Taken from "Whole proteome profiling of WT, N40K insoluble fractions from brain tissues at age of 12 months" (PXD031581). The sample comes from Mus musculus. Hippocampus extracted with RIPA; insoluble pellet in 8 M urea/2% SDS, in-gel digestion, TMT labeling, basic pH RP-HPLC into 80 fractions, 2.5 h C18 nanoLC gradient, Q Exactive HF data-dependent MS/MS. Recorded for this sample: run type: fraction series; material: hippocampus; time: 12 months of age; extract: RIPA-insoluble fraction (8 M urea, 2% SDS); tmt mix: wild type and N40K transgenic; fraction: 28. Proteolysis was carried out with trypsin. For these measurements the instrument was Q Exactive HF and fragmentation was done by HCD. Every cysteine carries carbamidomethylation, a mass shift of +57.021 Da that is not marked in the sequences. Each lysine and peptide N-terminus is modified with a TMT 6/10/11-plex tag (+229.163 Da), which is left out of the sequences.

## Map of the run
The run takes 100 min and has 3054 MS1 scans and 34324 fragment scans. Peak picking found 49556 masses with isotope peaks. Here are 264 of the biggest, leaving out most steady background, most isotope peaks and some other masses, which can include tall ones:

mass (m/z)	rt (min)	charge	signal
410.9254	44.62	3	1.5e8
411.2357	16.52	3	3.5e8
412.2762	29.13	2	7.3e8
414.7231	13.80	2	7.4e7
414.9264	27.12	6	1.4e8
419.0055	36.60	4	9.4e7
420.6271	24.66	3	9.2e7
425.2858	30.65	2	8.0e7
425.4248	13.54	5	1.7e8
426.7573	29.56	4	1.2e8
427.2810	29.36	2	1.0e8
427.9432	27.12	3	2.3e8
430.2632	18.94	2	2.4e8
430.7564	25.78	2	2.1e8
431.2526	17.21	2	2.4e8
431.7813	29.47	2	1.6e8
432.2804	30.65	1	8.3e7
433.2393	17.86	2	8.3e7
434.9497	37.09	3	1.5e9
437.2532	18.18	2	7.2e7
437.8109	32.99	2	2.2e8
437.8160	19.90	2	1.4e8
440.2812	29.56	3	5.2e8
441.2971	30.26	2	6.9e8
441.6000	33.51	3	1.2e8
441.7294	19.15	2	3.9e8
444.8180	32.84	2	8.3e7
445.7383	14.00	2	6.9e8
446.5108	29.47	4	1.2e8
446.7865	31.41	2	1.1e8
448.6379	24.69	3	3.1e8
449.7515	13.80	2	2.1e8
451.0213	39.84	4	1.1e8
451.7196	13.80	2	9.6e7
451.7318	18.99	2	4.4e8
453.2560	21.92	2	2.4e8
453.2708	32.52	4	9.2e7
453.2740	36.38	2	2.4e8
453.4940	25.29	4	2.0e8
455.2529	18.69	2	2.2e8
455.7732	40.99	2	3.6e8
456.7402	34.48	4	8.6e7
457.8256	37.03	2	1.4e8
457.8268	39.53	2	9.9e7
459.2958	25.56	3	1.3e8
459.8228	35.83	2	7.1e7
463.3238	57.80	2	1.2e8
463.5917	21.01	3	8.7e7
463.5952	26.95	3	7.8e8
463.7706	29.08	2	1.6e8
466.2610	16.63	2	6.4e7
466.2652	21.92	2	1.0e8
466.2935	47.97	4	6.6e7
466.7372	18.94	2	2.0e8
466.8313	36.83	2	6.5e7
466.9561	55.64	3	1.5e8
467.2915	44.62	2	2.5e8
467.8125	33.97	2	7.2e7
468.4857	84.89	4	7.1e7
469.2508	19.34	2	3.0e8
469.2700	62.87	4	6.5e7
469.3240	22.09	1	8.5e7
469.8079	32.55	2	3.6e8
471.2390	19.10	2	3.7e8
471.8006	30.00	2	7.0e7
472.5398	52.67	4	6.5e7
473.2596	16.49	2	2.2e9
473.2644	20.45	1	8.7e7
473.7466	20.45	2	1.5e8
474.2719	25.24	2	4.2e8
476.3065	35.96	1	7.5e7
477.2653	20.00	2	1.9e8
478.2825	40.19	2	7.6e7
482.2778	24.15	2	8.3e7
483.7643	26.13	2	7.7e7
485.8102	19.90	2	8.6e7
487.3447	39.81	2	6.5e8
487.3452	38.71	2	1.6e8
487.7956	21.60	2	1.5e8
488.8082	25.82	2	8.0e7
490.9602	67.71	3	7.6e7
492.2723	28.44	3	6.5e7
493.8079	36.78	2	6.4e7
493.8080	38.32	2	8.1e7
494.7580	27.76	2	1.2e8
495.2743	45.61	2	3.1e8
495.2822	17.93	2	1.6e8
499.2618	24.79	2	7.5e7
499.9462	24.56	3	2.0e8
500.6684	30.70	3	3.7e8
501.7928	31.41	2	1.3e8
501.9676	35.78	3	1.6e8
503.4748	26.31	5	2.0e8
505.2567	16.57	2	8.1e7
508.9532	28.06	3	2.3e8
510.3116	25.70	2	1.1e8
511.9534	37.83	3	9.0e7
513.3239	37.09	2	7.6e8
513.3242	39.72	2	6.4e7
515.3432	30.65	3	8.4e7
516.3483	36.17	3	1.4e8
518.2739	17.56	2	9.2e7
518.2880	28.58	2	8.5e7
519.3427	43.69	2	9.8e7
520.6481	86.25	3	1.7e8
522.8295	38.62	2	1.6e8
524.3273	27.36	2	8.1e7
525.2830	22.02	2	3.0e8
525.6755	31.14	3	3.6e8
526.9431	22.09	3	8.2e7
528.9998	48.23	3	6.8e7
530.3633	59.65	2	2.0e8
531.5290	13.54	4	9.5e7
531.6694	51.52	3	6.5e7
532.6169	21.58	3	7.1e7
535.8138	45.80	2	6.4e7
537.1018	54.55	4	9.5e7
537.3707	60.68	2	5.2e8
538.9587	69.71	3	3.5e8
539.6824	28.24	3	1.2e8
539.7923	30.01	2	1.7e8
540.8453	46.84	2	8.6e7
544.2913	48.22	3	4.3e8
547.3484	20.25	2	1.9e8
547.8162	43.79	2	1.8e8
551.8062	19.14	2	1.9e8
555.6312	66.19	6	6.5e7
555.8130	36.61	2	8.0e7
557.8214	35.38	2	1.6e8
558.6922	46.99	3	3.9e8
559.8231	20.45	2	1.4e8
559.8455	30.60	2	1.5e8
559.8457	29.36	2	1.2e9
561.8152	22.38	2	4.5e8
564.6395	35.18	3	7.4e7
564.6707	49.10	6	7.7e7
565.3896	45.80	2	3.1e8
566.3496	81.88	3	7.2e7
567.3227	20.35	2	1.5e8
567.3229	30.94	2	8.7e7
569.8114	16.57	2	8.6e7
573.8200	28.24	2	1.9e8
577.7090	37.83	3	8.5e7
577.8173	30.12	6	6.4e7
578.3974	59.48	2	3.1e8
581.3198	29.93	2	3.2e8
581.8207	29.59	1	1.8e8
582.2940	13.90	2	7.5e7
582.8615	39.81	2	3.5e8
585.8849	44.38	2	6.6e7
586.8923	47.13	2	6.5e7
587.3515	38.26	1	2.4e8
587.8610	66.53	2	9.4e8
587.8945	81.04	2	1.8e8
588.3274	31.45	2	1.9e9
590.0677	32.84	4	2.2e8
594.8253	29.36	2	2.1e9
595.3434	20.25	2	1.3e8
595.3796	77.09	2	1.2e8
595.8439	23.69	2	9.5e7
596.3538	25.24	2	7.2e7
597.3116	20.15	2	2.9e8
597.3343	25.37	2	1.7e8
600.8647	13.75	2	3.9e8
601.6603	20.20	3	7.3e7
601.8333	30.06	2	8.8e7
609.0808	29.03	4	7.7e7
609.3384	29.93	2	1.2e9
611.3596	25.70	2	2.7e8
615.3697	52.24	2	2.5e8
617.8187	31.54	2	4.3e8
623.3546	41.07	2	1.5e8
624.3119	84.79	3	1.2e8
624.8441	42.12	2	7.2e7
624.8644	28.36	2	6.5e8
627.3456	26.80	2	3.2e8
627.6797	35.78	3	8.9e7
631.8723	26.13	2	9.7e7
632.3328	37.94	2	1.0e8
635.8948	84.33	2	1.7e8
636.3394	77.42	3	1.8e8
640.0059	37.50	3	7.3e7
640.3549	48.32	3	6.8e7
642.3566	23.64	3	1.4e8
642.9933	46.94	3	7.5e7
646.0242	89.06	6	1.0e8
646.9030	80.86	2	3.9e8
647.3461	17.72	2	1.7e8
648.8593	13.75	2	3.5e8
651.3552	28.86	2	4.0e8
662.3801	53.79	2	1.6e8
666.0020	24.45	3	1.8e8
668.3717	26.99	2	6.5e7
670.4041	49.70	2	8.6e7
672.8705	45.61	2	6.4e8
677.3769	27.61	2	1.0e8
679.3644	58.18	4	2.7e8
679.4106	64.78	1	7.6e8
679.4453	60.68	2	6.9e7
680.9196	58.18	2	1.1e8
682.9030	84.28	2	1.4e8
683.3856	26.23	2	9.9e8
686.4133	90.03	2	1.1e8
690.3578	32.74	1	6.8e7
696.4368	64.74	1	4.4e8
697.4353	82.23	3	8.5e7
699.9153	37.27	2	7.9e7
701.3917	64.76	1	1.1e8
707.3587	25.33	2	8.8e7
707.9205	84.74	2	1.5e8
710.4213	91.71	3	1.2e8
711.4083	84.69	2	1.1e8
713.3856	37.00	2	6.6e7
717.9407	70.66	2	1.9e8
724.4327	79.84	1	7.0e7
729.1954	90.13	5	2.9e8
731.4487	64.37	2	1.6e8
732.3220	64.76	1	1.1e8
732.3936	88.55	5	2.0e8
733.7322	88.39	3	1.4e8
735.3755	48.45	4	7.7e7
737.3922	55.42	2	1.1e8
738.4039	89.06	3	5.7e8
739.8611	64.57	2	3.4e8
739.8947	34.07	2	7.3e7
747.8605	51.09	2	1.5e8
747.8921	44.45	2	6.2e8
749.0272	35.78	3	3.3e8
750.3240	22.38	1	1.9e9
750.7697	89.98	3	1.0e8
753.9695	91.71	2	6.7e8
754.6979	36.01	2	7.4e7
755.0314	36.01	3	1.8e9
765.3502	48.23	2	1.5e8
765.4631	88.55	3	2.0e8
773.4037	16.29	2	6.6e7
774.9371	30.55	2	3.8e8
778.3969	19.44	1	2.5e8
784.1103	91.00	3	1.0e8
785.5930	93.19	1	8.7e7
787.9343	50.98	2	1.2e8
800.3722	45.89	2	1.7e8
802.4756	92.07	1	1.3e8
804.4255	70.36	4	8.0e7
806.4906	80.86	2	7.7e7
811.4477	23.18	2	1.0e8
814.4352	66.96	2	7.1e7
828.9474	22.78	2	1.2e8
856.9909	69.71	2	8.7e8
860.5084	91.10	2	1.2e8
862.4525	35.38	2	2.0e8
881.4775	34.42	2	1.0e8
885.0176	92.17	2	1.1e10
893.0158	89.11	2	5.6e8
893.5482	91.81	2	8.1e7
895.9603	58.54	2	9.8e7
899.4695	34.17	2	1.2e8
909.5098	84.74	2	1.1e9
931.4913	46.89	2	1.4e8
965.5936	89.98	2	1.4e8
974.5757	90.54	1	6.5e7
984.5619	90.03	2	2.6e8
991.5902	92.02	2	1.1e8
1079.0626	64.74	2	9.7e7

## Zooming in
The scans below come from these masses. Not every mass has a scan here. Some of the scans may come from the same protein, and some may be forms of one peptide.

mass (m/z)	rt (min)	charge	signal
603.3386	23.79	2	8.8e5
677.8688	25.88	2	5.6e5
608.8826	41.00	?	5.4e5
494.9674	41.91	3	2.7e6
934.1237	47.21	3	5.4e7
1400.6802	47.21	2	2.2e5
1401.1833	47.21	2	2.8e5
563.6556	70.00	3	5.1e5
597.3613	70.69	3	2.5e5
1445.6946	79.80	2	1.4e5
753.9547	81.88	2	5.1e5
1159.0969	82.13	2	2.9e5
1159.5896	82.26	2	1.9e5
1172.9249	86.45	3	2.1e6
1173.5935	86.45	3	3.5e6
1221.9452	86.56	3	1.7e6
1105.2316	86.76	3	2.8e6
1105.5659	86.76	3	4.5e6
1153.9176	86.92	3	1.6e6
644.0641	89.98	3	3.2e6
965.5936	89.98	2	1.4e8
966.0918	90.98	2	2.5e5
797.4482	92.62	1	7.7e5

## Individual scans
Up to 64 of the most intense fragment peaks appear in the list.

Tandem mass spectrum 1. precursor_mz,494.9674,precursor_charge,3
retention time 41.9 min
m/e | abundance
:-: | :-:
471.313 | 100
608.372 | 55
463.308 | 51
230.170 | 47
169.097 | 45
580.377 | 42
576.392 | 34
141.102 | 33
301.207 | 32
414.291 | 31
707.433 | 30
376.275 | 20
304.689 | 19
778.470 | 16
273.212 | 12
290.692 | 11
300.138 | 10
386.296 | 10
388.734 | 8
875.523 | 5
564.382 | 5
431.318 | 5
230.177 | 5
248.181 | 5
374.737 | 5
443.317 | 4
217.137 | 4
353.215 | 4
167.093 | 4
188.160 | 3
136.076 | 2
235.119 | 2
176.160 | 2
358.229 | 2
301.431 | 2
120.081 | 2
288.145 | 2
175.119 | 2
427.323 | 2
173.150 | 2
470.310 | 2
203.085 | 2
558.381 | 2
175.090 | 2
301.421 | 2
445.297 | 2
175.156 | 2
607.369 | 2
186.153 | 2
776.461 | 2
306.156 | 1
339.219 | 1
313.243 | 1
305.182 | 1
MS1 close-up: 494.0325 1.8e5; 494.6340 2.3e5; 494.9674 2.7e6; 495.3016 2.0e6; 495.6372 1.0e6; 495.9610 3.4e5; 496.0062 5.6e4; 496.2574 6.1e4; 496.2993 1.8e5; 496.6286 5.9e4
Best hit: ALGHPAMLSK
Assignment confidence: very strong
Alternative assignments: -
Protein: Ubiquitin carboxyl-terminal hydrolase 9X (Usp9x, P70398)
What each peak is:
141.10,int. PA-CO
169.10,int. PA
175.09,int. AM-CO
203.09,int. AM
230.17,intact tag
235.12,int. HP
273.21,a(1)
300.14,int. PAM
301.21,b(1)
304.69,b(4)(2+)
306.16,int. HPA
353.22,b(5)(2+)
376.28,y(1)
386.30,a(2)
388.73,b(6)(2+)
414.29,b(2)
443.32,a(3)
445.30,y(2)-H2O
463.31,y(2)
471.31,b(3)
558.38,y(3)-H2O
576.39,y(3)
580.38,a(4)
608.37,b(4)
707.43,y(4)
776.46,b(6)
778.47,y(5)
875.52,y(6)

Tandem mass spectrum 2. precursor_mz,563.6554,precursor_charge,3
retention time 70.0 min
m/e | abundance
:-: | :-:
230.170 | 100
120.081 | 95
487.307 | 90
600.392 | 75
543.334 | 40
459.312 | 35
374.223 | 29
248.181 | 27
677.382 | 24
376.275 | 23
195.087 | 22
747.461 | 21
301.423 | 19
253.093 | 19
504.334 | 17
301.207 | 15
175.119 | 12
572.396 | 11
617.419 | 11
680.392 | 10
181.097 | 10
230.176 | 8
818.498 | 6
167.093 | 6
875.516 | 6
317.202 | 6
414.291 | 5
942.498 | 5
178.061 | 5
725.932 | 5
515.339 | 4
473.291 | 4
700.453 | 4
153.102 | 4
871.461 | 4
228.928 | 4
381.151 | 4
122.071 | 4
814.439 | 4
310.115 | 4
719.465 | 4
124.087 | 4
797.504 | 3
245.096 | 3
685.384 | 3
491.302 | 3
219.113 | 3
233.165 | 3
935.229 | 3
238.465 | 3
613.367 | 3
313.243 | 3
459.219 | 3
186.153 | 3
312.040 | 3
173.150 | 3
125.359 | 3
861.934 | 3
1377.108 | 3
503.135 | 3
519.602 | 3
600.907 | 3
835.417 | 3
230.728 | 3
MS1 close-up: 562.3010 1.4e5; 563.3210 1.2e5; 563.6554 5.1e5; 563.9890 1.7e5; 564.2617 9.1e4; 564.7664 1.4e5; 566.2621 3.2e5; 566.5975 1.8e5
Best hit: SGIIFAGHDKW
Assignment confidence: very strong
Alternative assignments: -
Protein: Limbic system-associated membrane protein (Lsamp, Q8BLK3)
What each peak is:
120.08,immonium F
167.09,int. GH-CO
195.09,int. GH
219.11,int. FA
230.17,intact tag
253.09,int. HD
310.12,int. GHD
317.20,b(1)
374.22,b(2)
381.15,int. AGHD
459.31,a(3)
473.29,int. DK
487.31,b(3)
572.40,a(4)
600.39,b(4)
677.38,y(3)
719.47,a(5)
747.46,b(5)
814.44,y(4)
818.50,b(6)
871.46,y(5)
875.52,b(7)
942.50,y(6)

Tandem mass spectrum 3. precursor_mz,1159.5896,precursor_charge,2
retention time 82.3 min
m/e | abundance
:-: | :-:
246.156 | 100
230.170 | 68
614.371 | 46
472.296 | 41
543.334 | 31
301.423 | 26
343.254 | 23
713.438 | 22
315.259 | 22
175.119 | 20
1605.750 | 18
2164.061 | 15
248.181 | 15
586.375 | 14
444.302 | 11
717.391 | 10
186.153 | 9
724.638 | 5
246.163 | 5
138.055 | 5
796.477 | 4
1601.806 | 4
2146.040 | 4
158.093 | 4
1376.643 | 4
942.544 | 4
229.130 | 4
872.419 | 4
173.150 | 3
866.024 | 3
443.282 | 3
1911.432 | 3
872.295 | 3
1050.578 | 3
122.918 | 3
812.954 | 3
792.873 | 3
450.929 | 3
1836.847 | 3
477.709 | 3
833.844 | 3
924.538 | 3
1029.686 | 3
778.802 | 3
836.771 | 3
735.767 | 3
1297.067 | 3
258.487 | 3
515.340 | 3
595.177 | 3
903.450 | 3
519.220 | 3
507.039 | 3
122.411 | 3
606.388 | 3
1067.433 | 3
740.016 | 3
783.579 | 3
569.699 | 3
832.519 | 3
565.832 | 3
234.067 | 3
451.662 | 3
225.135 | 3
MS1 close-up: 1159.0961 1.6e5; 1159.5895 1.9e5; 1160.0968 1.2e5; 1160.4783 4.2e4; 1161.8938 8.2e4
Best hit: LEAAVTQSEQQ[+0.9840]GEAALTDAR
Assignment confidence: weak
Alternative assignments: LEAAVTQSEQ[+0.9840]QGEAALTDAR - weak
Positional isomers that this scan does not fully resolve.
Protein: Keratin, type II cuticular 87 (Krt87, Q6IMF0) (or a close relative)
What each peak is (first sequence):
158.09,y(1)-NH3
175.12,y(1)
229.13,y(2)-NH3
230.17,intact tag
246.16,y(2)
315.26,a(1)
343.25,b(1)
444.30,a(2)
472.30,b(2)
515.34,a(3)
543.33,b(3)
586.38,a(4)
614.37,b(4)
713.44,b(5)
717.39,y(7)
796.48,b(6)-H2O
903.45,y(9)
924.54,b(7)-H2O
942.54,b(7)

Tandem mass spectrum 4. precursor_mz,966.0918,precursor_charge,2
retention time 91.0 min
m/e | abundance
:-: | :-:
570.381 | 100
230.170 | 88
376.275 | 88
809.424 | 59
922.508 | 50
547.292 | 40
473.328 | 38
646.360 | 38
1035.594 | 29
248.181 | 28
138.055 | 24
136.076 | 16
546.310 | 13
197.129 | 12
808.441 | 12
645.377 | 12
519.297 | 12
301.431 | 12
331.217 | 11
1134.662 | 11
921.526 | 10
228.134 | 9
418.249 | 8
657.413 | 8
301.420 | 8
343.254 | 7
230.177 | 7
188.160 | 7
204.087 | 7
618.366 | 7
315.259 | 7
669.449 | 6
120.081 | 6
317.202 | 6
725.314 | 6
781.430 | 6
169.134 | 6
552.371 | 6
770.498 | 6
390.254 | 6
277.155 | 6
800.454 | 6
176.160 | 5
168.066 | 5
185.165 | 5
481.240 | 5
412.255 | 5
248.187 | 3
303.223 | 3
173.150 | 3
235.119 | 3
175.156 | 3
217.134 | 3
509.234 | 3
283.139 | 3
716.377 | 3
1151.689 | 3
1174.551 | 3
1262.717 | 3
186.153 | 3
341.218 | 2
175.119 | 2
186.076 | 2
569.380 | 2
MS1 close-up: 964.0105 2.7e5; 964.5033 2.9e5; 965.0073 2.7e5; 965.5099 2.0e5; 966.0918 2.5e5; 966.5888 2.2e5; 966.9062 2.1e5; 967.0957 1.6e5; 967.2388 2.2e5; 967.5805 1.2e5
Best hit: TSQ[+0.9840]VYLIVQVPPK
Assignment confidence: very strong
Alternative assignments: -
Protein: Limbic system-associated membrane protein (Lsamp, Q8BLK3)
What each peak is:
136.08,immonium Y
169.13,int. VP-CO
197.13,int. VP
228.13,int. VQ
230.17,intact tag
277.16,int. YL
303.22,a(1)
331.22,b(1)
341.22,int. IVQ
376.28,y(1)
390.25,a(2)
418.25,b(2)
473.33,y(2)
519.30,a(3)
547.29,b(3)
552.37,y(3)-H2O
570.38,y(3)
618.37,a(4)
646.36,b(4)
669.45,y(4)
781.43,a(5)
809.42,b(5)
922.51,b(6)
1035.59,b(7)
1134.66,b(8)
1262.72,b(9)

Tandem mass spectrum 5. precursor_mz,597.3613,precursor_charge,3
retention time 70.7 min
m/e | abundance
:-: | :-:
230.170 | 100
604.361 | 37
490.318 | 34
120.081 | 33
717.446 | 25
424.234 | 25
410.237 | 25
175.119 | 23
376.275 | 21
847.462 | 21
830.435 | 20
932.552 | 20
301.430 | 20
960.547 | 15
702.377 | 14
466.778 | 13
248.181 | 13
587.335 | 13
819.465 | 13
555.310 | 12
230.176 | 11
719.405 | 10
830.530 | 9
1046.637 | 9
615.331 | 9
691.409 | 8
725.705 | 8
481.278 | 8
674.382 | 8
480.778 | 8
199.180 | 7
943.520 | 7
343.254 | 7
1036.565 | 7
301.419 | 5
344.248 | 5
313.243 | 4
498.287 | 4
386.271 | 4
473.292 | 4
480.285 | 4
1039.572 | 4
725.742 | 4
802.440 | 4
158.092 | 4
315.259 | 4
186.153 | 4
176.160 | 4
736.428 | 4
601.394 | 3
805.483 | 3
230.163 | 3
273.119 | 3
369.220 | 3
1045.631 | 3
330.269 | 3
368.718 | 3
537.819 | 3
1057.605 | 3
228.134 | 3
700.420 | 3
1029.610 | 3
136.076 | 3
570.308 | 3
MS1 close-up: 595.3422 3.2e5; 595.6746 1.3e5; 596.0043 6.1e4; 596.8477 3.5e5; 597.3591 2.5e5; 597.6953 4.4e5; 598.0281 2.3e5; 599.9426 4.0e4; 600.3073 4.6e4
Best hit: REGFQLLLNNK
Assignment confidence: very strong
Alternative assignments: -
Protein: Regulator of microtubule dynamics protein 3 (Rmdn3, Q3UJU9)
What each peak is:
120.08,immonium F
228.13,int. LN
230.17,intact tag
376.28,y(1)
386.27,b(1)
424.23,b(5)(2+)
473.29,y(2)-NH3
480.78,b(6)(2+)
481.28,b(6)(2+) 13C
490.32,y(2)
498.29,b(2)-NH3
555.31,b(3)-NH3
587.34,y(3)-NH3
604.36,y(3)
691.41,a(4)
700.42,y(4)-NH3
702.38,b(4)-NH3
717.45,y(4)
719.41,b(4)
819.47,a(5)
830.44,b(5)-NH3
830.53,y(5)
847.46,b(5)
932.55,a(6)
943.52,b(6)-NH3
960.55,b(6)

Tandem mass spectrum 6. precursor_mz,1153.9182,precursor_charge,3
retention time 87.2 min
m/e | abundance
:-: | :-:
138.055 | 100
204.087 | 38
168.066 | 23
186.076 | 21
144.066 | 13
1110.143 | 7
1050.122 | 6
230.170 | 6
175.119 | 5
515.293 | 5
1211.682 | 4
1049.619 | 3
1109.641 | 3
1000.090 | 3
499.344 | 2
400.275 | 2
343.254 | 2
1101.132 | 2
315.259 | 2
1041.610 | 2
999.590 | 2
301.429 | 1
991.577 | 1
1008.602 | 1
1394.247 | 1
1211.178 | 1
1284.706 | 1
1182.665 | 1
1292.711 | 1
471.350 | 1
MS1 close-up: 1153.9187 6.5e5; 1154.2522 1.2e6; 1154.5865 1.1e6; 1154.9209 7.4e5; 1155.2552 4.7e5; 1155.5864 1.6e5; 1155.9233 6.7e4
Best hit: LGVTN[+1444.5339]ASLVLFRPGSVR
Assignment confidence: strong
Alternative assignments: -
Protein: a variant or close relative of Limbic system-associated membrane protein (Lsamp, Q8BLK3)
What each peak is:
138.06,oxonium HexNAc fragment
144.07,oxonium HexNAc fragment
168.07,oxonium HexNAc-2H2O
175.12,y(1)
186.08,oxonium HexNAc-H2O
204.09,oxonium HexNAc
230.17,intact tag
315.26,a(1)
343.25,b(1)
400.28,b(2)
471.35,a(3)
499.34,b(3)
515.29,y(5)
1109.64,Y1(2+)
1110.14,Y1(2+) 13C
1182.67,Y1+Fuc(2+)
1211.18,Y2(2+)

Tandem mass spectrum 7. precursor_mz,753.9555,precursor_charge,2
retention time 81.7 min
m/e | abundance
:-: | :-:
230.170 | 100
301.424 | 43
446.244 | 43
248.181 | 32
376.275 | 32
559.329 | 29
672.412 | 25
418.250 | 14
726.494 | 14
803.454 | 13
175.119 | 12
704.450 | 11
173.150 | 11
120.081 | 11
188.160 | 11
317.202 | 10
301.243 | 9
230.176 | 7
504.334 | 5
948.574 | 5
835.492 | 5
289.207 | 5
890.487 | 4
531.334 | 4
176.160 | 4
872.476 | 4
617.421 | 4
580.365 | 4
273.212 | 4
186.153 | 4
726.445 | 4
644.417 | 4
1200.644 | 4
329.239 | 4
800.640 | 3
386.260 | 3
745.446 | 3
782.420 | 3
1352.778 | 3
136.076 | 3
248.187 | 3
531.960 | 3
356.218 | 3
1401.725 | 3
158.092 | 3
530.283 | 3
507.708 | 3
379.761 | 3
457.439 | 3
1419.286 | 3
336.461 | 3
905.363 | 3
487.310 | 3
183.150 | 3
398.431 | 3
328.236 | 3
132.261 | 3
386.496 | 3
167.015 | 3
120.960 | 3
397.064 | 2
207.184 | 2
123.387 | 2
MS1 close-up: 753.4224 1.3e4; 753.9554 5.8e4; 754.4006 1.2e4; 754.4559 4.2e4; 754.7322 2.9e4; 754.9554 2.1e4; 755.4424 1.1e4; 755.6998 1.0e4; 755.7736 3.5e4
Best hit: SEILMSLQK
Assignment confidence: very strong
Alternative assignments: -
Protein: HEAT repeat-containing protein 5B (Heatr5b, Q8C547)
What each peak is:
230.17,intact tag
289.21,a(1)
317.20,b(1)
356.22,int. EIL
376.28,y(1)
418.25,y(5)(2+)
446.24,b(2)
487.31,y(2)-NH3
504.33,y(2)
531.33,y(7)(2+)
559.33,b(3)
617.42,y(3)
644.42,a(4)
672.41,b(4)
704.45,y(4)
745.45,precursor-NH3(2+)
803.45,b(5)
835.49,y(5)
872.48,b(6)-H2O
890.49,b(6)
948.57,y(6)

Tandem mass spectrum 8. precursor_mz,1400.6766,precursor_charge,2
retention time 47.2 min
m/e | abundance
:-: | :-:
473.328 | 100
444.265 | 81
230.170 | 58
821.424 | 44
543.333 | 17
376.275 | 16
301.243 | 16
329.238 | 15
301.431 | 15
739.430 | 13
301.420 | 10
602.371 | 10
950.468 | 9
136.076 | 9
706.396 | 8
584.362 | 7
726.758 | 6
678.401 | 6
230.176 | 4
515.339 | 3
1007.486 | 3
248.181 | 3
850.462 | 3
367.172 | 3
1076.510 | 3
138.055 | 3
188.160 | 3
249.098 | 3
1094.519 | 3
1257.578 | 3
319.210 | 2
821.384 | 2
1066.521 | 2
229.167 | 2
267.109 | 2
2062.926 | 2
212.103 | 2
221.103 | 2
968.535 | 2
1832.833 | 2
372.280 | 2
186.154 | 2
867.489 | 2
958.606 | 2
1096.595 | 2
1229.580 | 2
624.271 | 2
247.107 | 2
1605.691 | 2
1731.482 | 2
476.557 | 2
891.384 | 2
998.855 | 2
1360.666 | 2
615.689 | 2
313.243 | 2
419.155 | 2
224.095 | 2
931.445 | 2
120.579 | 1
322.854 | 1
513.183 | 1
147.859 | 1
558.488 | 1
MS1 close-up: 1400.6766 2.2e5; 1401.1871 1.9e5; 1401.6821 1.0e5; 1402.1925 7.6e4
Best hit: VDVYDEGSYTCSVQTQHEPK
Assignment confidence: very strong
Alternative assignments: -
Protein: Limbic system-associated membrane protein (Lsamp, Q8BLK3)
What each peak is:
136.08,immonium Y
230.17,intact tag
249.10,int. HE-H2O
267.11,int. HE
301.24,a(1)
329.24,b(1)
367.17,int. TQH
376.28,y(1)
444.27,b(2)
473.33,y(2)
515.34,a(3)
543.33,b(3)
584.36,y(3)-H2O
602.37,y(3)
678.40,a(4)
706.40,b(4)
739.43,y(4)
821.42,b(5)
850.46,y(5)-NH3
867.49,y(5)
950.47,b(6)
968.54,y(6)
1007.49,b(7)
1066.52,a(8)
1076.51,b(8)-H2O
1094.52,b(8)
1096.60,y(7)
1229.58,a(9)
1257.58,b(9)
1605.69,b(12)
1832.83,b(14)

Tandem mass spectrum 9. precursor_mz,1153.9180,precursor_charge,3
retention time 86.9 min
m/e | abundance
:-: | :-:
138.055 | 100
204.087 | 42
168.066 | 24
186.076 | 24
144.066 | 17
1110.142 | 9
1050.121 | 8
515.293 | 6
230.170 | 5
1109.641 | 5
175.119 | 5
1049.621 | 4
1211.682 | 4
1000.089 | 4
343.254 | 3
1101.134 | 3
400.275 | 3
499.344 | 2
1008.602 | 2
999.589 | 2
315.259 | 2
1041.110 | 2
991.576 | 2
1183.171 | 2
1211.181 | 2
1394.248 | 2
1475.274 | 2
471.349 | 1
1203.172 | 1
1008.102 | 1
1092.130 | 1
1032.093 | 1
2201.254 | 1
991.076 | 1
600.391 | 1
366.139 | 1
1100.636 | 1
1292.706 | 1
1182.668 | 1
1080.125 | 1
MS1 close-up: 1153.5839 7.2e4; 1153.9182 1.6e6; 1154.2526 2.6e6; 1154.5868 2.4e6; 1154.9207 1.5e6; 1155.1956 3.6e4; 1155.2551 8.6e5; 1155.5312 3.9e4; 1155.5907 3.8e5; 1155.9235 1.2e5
Best hit: LGVTN[+1444.5339]ASLVLFRPGSVR
Assignment confidence: strong
Alternative assignments: -
Protein: a variant or close relative of Limbic system-associated membrane protein (Lsamp, Q8BLK3)
What each peak is:
138.06,oxonium HexNAc fragment
144.07,oxonium HexNAc fragment
168.07,oxonium HexNAc-2H2O
175.12,y(1)
186.08,oxonium HexNAc-H2O
204.09,oxonium HexNAc
230.17,intact tag
315.26,a(1)
343.25,b(1)
366.14,oxonium HexHexNAc
400.28,b(2)
471.35,a(3)
499.34,b(3)
515.29,y(5)
600.39,b(4)
1008.10,Y0(2+)
1008.60,Y0(2+) 13C
1109.64,Y1(2+)
1110.14,Y1(2+) 13C
1182.67,Y1+Fuc(2+)
1183.17,Y1+Fuc(2+) 13C
1211.18,Y2(2+)
1211.68,Y2(2+) 13C

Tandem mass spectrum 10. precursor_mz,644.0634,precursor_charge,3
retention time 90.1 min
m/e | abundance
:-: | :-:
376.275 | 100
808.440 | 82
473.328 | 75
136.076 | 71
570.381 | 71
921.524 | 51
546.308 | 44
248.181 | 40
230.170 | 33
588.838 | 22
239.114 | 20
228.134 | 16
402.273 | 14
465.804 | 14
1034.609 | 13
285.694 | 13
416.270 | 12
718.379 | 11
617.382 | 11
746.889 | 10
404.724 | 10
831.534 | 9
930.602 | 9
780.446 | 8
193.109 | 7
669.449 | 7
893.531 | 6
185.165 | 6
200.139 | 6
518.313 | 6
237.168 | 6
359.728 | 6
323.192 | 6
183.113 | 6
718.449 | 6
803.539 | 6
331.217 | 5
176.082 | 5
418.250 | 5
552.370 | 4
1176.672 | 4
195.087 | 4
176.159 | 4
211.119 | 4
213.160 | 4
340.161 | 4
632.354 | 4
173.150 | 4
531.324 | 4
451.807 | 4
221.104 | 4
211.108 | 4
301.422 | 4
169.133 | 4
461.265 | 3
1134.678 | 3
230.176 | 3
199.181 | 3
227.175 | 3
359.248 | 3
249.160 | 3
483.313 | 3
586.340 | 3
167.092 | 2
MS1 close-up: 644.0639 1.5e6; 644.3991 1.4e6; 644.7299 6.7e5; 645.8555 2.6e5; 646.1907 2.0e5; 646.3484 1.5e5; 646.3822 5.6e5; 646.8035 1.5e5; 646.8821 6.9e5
Compared with scan 4, the neutral mass is about 1.00 Da lighter. The peaks in common include scan 4's b(1), b(2), y(1), y(2), y(3) and y(4). Shifted by that mass: scan 4's b(5) to 808.44, b(6) to 921.52, b(7) to 1034.61.
Best hit: TSQVYLIVQVPPK
Assignment confidence: very strong
Alternative assignments: -
Protein: Limbic system-associated membrane protein (Lsamp, Q8BLK3)
What each peak is:
136.08,immonium Y
185.17,int. IV-CO
199.18,int. LI-CO
200.14,int. QV-CO
213.16,int. IV
227.18,int. LI
228.13,int. QV
230.17,intact tag
237.17,y(2)(2+)
285.69,y(3)(2+)
331.22,b(1)
359.25,y(1)-NH3
376.28,y(1)
418.25,b(2)
473.33,y(2)
518.31,a(3)
546.31,b(3)
552.37,y(3)-H2O
570.38,y(3)
669.45,y(4)
780.45,a(5)
808.44,b(5)
893.53,a(6)
921.52,b(6)
1034.61,b(7)

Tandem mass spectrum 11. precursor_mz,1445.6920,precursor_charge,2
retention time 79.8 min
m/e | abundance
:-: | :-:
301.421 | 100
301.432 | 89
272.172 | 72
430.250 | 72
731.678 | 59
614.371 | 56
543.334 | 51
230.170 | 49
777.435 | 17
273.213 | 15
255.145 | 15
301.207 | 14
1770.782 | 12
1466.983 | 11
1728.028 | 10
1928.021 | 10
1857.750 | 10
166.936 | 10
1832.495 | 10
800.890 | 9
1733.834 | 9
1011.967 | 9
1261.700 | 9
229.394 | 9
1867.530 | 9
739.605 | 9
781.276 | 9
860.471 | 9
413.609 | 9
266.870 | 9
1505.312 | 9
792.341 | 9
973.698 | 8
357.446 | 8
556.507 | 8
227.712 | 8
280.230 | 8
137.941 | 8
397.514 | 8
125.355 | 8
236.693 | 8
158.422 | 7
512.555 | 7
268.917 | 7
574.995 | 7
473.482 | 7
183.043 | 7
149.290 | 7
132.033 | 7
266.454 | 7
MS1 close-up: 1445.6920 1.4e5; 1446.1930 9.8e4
Best hit: AELAYTLEPAGEGPGGCGLGTEEEPR isolated at M+1
Assignment confidence: weak
Alternative assignments: -
Protein: Transmembrane protein 132A (Tmem132a, Q922P8), if the peptide is right
What each peak is:
230.17,intact tag
255.15,y(2)-NH3
272.17,y(2)
273.21,a(1)
301.21,b(1)
430.25,b(2)
543.33,b(3)
614.37,b(4)
777.44,b(5)
792.34,y(16)-H2O(2+)
860.47,b(6)-H2O

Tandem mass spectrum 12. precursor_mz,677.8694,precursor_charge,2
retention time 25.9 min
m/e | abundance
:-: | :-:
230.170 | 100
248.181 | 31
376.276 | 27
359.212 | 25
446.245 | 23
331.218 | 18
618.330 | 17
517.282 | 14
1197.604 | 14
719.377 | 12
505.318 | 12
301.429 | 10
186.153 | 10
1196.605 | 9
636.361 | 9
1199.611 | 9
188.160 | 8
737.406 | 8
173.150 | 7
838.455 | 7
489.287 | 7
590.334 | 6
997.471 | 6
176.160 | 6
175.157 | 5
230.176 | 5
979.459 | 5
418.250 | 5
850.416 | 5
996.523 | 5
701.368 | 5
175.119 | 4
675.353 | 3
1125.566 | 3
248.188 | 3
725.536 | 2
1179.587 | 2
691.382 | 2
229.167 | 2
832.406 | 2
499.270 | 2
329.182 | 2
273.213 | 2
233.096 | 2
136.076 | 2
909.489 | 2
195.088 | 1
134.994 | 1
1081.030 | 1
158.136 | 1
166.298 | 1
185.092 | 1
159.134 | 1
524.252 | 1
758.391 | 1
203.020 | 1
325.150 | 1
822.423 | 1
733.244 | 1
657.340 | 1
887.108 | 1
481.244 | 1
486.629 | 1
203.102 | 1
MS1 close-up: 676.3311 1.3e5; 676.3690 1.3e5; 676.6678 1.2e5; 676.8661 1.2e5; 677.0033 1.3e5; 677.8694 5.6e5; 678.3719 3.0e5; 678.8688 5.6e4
Best hit: ESATTMEK
Assignment confidence: very strong
Alternative assignments: -
Protein: HEAT repeat-containing protein 5B (Heatr5b, Q8C547)
What each peak is:
185.09,int. TT-H2O
203.10,int. TT
230.17,intact tag
233.10,int. TM
331.22,a(1)
359.21,b(1)
376.28,y(1)
418.25,a(2)
446.25,b(2)
489.29,a(3)
499.27,b(3)-H2O
505.32,y(2)
517.28,b(3)
590.33,a(4)
618.33,b(4)
636.36,y(3)
691.38,a(5)
701.37,b(5)-H2O
719.38,b(5)
737.41,y(4)
822.42,a(6)
832.41,b(6)-H2O
838.46,y(5)
850.42,b(6)
909.49,y(6)
979.46,b(7)
996.52,y(7)

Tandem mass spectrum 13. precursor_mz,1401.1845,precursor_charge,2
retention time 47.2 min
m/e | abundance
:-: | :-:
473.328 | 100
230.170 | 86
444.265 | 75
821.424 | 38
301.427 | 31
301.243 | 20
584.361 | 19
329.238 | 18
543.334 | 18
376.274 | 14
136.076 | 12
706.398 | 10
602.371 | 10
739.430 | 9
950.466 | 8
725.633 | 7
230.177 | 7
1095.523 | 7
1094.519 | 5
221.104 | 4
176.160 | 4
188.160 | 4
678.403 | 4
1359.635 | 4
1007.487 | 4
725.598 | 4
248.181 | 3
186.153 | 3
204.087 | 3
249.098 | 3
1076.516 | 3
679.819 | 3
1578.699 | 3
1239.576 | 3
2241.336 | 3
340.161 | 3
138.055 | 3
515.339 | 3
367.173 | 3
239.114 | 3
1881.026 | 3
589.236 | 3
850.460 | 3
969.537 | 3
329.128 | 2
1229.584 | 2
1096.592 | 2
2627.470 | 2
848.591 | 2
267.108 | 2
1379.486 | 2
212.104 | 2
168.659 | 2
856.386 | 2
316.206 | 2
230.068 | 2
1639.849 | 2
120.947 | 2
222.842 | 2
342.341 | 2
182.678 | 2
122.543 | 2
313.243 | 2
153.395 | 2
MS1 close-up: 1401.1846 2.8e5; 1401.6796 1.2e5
Best hit: VDVYDEGSYTCSVQTQHEPK isolated at M+1
Assignment confidence: very strong
Alternative assignments: -
Protein: Limbic system-associated membrane protein (Lsamp, Q8BLK3)
What each peak is:
136.08,immonium Y
230.17,intact tag
239.11,int. HE-CO
249.10,int. HE-H2O
267.11,int. HE
301.24,a(1)
329.24,b(1)
367.17,int. TQH
376.27,y(1)
444.27,b(2)
473.33,y(2)
515.34,a(3)
543.33,b(3)
584.36,y(3)-H2O
602.37,y(3)
678.40,a(4)
706.40,b(4)
739.43,y(4)
821.42,b(5)
850.46,y(5)-NH3
950.47,b(6)
1007.49,b(7)
1076.52,b(8)-H2O
1094.52,b(8)
1095.52,b(8) 13C
1096.59,y(7)
1239.58,b(9)-H2O

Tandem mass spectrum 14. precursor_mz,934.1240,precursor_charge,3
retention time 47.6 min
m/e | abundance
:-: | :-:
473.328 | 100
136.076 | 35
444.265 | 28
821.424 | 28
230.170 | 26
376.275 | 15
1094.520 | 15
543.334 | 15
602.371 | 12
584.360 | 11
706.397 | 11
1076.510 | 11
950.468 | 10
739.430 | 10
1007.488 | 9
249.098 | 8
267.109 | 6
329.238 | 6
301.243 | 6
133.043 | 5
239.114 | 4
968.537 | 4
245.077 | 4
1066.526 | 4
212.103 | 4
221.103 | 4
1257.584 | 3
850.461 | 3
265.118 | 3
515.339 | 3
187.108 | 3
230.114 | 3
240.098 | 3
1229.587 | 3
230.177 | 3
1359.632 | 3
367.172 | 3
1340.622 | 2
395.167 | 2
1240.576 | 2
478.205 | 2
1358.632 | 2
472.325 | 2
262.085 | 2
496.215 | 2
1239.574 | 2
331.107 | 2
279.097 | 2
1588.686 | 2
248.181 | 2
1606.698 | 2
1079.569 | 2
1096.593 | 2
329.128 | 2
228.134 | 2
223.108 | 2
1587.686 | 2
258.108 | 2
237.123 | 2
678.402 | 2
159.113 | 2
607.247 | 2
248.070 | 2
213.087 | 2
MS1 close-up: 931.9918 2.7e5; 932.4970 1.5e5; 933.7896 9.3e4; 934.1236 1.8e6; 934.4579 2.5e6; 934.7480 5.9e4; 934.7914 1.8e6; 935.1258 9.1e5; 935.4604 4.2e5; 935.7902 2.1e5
Same neutral mass as scan 8, in a different charge state and at about the same time. The peaks in common include that scan's b(8), b(9), y(1), y(2), y(3), y(4), y(6) and y(7).
Best hit: VDVYDEGSYTCSVQTQHEPK
Assignment confidence: very strong
Alternative assignments: -
Protein: Limbic system-associated membrane protein (Lsamp, Q8BLK3)
What each peak is:
133.04,immonium C(cam)
136.08,immonium Y
159.11,int. SV-CO
187.11,int. SV
212.10,int. QT-H2O
228.13,int. VQ
230.11,int. QT
230.17,intact tag
237.12,int. YT-CO
239.11,int. HE-CO
245.08,int. DE
248.07,int. CS
249.10,int. HE-H2O
262.09,int. TC
265.12,int. YT
267.11,int. HE
279.10,int. YD
301.24,a(1)
329.24,b(1)
367.17,int. TQH
376.28,y(1)
395.17,int. QHE
444.27,b(2)
473.33,y(2)
496.22,int. TQHE
515.34,a(3)
543.33,b(3)
584.36,y(3)-H2O
602.37,y(3)
678.40,a(4)
706.40,b(4)
739.43,y(4)
821.42,b(5)
850.46,y(5)-NH3
950.47,b(6)
968.54,y(6)
1007.49,b(7)
1066.53,a(8)
1076.51,b(8)-H2O
1079.57,y(7)-NH3
1094.52,b(8)
1096.59,y(7)
1229.59,a(9)
1239.57,b(9)-H2O
1240.58,b(9)-H2O 13C
1257.58,b(9)
1340.62,b(10)-H2O
1358.63,b(10)
1359.63,b(10) 13C
1587.69,b(12)-H2O
1588.69,b(12)-H2O 13C

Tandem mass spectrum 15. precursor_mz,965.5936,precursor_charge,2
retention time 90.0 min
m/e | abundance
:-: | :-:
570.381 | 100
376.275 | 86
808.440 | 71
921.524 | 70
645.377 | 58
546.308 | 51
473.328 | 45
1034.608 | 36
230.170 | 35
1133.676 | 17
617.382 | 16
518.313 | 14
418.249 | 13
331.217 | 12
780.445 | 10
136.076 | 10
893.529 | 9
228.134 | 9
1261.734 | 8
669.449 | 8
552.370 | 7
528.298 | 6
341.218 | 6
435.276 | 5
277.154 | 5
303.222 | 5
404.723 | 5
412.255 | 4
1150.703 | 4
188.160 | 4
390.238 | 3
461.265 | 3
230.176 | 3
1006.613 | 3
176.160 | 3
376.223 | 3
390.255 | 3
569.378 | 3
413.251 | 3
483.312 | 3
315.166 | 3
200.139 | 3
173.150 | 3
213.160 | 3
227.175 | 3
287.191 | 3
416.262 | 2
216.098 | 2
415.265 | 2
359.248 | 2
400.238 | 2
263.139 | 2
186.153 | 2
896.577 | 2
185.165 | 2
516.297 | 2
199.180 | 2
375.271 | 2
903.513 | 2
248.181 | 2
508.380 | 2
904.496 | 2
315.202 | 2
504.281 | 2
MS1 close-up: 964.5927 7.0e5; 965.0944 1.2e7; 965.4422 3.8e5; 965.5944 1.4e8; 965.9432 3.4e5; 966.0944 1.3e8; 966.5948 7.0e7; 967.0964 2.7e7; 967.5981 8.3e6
Same neutral mass as scan 10, at another charge and at about the same time. Shared peaks include that scan's b(3), b(5), b(6), b(7), y(1), y(2), y(3) and y(4).
Best hit: TSQVYLIVQVPPK
Assignment confidence: very strong
Alternative assignments: -
Protein: Limbic system-associated membrane protein (Lsamp, Q8BLK3)
What each peak is:
136.08,immonium Y
185.17,int. IV-CO
199.18,int. LI-CO
200.14,int. QV-CO
213.16,int. IV
216.10,int. SQ
227.18,int. LI
228.13,int. QV
230.17,intact tag
263.14,int. VY
277.15,int. YL
303.22,a(1)
315.17,int. SQV
331.22,b(1)
341.22,int. IVQ
359.25,y(1)-NH3
376.22,int. VYL
376.28,y(1)
390.24,int. YLI
390.26,a(2)
400.24,b(2)-H2O
418.25,b(2)
473.33,y(2)
504.28,int. QVYL
518.31,a(3)
528.30,b(3)-H2O
546.31,b(3)
552.37,y(3)-H2O
570.38,y(3)
617.38,a(4)
645.38,b(4)
669.45,y(4)
780.45,a(5)
808.44,b(5)
893.53,a(6)
896.58,y(6)
903.51,b(6)-H2O
904.50,b(6)-NH3
921.52,b(6)
1006.61,a(7)
1034.61,b(7)
1133.68,b(8)
1261.73,b(9)

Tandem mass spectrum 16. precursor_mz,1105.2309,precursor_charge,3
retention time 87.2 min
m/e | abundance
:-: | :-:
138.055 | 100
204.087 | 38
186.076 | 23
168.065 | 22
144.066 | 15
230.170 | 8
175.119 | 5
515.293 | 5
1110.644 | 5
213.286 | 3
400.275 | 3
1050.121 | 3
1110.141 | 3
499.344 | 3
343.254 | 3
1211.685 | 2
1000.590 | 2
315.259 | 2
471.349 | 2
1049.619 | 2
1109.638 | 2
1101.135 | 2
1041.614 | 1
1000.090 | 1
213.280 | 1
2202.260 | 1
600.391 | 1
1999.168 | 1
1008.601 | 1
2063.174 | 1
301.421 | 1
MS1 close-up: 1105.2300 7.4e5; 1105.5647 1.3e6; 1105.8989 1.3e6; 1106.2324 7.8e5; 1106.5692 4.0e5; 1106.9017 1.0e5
Best hit: not identified

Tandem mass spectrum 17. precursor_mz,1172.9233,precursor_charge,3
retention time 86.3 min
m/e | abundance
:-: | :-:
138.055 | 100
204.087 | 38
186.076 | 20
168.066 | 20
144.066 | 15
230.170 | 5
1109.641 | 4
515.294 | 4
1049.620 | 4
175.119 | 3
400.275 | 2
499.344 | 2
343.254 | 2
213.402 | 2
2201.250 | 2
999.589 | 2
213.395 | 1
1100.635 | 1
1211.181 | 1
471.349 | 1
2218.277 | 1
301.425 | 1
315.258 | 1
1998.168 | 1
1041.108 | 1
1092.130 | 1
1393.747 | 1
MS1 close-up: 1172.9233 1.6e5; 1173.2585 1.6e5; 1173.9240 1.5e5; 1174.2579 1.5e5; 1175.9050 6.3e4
Best hit: LGVTN[+1501.5553]ASLVLFRPGSVR
Assignment confidence: strong
Alternative assignments: -
Protein: a variant or close relative of Limbic system-associated membrane protein (Lsamp, Q8BLK3)
What each peak is:
138.06,oxonium HexNAc fragment
144.07,oxonium HexNAc fragment
168.07,oxonium HexNAc-2H2O
175.12,y(1)
186.08,oxonium HexNAc-H2O
204.09,oxonium HexNAc
230.17,intact tag
315.26,a(1)
343.25,b(1)
400.28,b(2)
471.35,a(3)
499.34,b(3)
515.29,y(5)
1109.64,Y1(2+)
1211.18,Y2(2+)
2218.28,Y1

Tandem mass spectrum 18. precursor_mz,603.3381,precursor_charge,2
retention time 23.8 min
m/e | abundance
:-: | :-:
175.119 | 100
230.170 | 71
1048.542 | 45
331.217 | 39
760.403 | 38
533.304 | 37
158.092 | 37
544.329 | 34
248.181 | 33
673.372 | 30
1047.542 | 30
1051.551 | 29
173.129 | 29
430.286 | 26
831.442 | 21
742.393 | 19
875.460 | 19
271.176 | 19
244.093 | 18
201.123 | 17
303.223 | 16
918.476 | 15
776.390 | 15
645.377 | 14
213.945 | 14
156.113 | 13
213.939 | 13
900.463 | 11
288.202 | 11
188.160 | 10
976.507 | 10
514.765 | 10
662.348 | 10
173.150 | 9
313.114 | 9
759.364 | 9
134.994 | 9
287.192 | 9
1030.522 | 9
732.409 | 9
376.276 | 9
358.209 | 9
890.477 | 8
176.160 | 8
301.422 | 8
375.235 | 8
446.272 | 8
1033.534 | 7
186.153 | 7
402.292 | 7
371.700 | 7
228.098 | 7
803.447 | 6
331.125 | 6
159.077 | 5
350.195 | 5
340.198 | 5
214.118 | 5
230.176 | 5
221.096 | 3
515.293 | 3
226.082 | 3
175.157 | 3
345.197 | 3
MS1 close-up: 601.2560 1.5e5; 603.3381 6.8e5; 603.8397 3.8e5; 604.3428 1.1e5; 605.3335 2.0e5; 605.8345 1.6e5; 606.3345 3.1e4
Best hit: TVNESASLR
Assignment confidence: very strong
Alternative assignments: -
Protein: Insulin receptor (Insr, P15208)
What each peak is:
158.09,y(1)-NH3
159.08,int. SA
173.13,int. SL-CO
175.12,y(1)
201.12,int. SL
214.12,int. VN
226.08,int. NE-H2O
230.17,intact tag
244.09,int. NE
271.18,y(2)-NH3
288.20,y(2)
303.22,a(1)
313.11,int. NES-H2O
331.13,int. NES
331.22,b(1)
358.21,y(3)-NH3
375.24,y(3)
402.29,a(2)
430.29,b(2)
446.27,y(4)
515.29,y(5)-H2O
533.30,y(5)
544.33,b(3)
645.38,a(4)
662.35,y(6)
673.37,b(4)
732.41,a(5)
742.39,b(5)-H2O
759.36,y(7)-NH3
760.40,b(5)
776.39,y(7)
803.45,a(6)
831.44,b(6)
875.46,y(8)
890.48,a(7)
900.46,b(7)-H2O
918.48,b(7)

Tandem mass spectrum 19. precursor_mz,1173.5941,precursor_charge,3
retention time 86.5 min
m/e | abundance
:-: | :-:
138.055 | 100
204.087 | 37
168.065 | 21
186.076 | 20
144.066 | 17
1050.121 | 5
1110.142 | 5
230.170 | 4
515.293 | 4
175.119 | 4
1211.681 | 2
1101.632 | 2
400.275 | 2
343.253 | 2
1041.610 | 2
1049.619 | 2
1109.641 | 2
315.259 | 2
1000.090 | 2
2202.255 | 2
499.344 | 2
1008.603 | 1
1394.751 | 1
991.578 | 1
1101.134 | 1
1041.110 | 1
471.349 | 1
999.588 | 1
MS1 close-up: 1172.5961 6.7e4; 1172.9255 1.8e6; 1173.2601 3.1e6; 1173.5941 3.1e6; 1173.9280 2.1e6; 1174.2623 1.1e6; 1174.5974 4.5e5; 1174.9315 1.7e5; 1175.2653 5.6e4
Best hit: no peptide assigned

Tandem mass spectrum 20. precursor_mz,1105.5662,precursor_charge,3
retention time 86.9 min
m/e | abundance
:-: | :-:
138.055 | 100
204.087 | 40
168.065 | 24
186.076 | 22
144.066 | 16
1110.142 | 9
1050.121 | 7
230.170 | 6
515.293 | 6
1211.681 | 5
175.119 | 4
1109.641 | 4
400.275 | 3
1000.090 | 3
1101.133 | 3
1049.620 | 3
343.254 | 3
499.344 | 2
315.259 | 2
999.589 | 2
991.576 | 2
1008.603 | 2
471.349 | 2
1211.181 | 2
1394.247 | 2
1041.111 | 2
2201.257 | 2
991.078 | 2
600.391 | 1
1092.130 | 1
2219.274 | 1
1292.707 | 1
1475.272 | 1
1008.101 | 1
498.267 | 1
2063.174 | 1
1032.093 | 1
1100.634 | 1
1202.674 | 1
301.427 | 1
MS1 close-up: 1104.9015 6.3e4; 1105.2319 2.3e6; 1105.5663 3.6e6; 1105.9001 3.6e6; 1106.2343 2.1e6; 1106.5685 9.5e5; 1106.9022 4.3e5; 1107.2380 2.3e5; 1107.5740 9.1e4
Best hit: LGVTN[+1298.4760]ASLVLFRPGSVR isolated at M+1
Assignment confidence: strong
Alternative assignments: -
Protein: a variant or close relative of Limbic system-associated membrane protein (Lsamp, Q8BLK3)
What each peak is:
138.06,oxonium HexNAc fragment
144.07,oxonium HexNAc fragment
168.07,oxonium HexNAc-2H2O
175.12,y(1)
186.08,oxonium HexNAc-H2O
204.09,oxonium HexNAc
230.17,intact tag
315.26,a(1)
343.25,b(1)
400.28,b(2)
471.35,a(3)
498.27,y(5)-NH3
499.34,b(3)
515.29,y(5)
600.39,b(4)
1008.10,Y0(2+)
1008.60,Y0(2+) 13C
1109.64,Y1(2+)
1110.14,Y1(2+) 13C
1211.18,Y2(2+)
1211.68,Y2(2+) 13C

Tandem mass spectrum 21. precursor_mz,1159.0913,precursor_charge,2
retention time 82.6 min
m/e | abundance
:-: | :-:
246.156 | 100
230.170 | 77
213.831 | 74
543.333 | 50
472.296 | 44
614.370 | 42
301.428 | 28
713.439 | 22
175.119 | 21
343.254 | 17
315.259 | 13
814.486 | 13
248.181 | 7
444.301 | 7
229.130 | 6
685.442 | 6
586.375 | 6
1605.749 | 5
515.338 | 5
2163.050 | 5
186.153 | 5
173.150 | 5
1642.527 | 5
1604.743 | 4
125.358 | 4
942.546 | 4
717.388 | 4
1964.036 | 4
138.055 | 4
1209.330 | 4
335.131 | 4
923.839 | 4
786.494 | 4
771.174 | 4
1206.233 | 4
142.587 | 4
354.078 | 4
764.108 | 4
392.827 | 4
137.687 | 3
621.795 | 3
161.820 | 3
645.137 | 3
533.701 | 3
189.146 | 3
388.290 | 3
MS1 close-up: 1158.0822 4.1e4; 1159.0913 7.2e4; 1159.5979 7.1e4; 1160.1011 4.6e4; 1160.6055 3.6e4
Best hit: LEAAVTQSEQQGEAALTDAR
Assignment confidence: strong
Alternative assignments: -
Protein: Keratin, type II cuticular 87 (Krt87, Q6IMF0) (or a close relative)
What each peak is:
175.12,y(1)
229.13,y(2)-NH3
230.17,intact tag
246.16,y(2)
315.26,a(1)
343.25,b(1)
444.30,a(2)
472.30,b(2)
515.34,a(3)
543.33,b(3)
586.38,a(4)
614.37,b(4)
685.44,a(5)
713.44,b(5)
717.39,y(7)
786.49,a(6)
814.49,b(6)
942.55,b(7)
1604.74,y(15)
1605.75,y(15) 13C

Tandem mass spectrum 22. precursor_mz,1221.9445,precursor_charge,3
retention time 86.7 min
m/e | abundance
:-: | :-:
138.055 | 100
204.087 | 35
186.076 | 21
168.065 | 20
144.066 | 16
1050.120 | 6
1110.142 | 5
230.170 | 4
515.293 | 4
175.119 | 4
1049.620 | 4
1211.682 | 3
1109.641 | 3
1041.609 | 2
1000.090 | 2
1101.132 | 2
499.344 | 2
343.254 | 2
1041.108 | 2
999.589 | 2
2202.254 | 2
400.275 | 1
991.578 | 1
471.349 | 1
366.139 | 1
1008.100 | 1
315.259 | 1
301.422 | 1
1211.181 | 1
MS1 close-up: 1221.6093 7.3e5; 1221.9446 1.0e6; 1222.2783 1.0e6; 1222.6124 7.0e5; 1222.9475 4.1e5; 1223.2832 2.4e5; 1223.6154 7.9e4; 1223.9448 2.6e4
Best hit: LGVTNASLVLFRPGSVR, glycosylated (about 1648 Da of glycan, composition uncertain), taking the precursor as the M+1 isotope peak
Assignment confidence: strong
Alternative assignments: -
Protein: a variant or close relative of Limbic system-associated membrane protein (Lsamp, Q8BLK3)
What each peak is:
138.06,oxonium HexNAc fragment
144.07,oxonium HexNAc fragment
168.07,oxonium HexNAc-2H2O
175.12,y(1)
186.08,oxonium HexNAc-H2O
204.09,oxonium HexNAc
230.17,intact tag
315.26,a(1)
343.25,b(1)
366.14,oxonium HexHexNAc
400.28,b(2)
471.35,a(3)
499.34,b(3)
515.29,y(5)
1008.10,Y0(2+)
1109.64,Y1(2+)
1110.14,Y1(2+) 13C
1211.18,Y2(2+)
1211.68,Y2(2+) 13C

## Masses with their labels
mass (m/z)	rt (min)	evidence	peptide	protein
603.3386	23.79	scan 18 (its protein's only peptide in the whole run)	TVNESASLR	Insr (rests on one peptide)
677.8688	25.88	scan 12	ESATTMEK	Heatr5b
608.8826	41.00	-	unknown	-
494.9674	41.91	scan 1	ALGHPAMLSK	Usp9x
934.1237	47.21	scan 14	VDVYDEGSYTCSVQTQHEPK	Lsamp
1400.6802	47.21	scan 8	VDVYDEGSYTCSVQTQHEPK	Lsamp
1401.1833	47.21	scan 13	VDVYDEGSYTCSVQTQHEPK isolated at M+1	Lsamp
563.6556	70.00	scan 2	SGIIFAGHDKW	Lsamp
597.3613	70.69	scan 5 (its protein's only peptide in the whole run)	REGFQLLLNNK	Rmdn3 (rests on one peptide)
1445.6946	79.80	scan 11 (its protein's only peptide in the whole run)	AELAYTLEPAGEGPGGCGLGTEEEPR isolated at M+1 (uncertain)	Tmem132a, if the peptide is right (rests on one peptide)
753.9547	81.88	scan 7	SEILMSLQK	Heatr5b
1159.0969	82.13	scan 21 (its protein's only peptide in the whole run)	LEAAVTQSEQQGEAALTDAR	Krt87 (or a close relative) (rests on one peptide)
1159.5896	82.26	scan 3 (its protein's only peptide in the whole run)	LEAAVTQSEQQ[+0.9840]GEAALTDAR (site uncertain)	Krt87 (or a close relative) (rests on one peptide)
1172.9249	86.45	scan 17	LGVTN[+1501.5553]ASLVLFRPGSVR	a variant or close relative of Lsamp
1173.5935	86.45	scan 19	unknown	-
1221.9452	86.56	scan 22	LGVTNASLVLFRPGSVR plus an N-glycan near 1648 Da; its composition is open, taking the precursor as the M+1 isotope peak	a variant or close relative of Lsamp
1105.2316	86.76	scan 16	unknown	-
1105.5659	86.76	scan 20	LGVTN[+1298.4760]ASLVLFRPGSVR isolated at M+1	a variant or close relative of Lsamp
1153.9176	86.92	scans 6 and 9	LGVTN[+1444.5339]ASLVLFRPGSVR	a variant or close relative of Lsamp
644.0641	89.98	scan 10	TSQVYLIVQVPPK	Lsamp
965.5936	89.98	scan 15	TSQVYLIVQVPPK	Lsamp
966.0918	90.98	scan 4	TSQ[+0.9840]VYLIVQVPPK	Lsamp
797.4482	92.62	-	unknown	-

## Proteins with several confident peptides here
- Scans 2, 4, 6, 8, 9, 10, 13, 14, 15, 17, 20 and 22: 4 peptides of Limbic system-associated membrane protein (Lsamp, Q8BLK3) or of its close relatives.
- Scans 7 and 12: 2 peptides of HEAT repeat-containing protein 5B (Heatr5b, Q8C547). These scans cover residues 154-162 and 1412-1419 of its 2070 residues.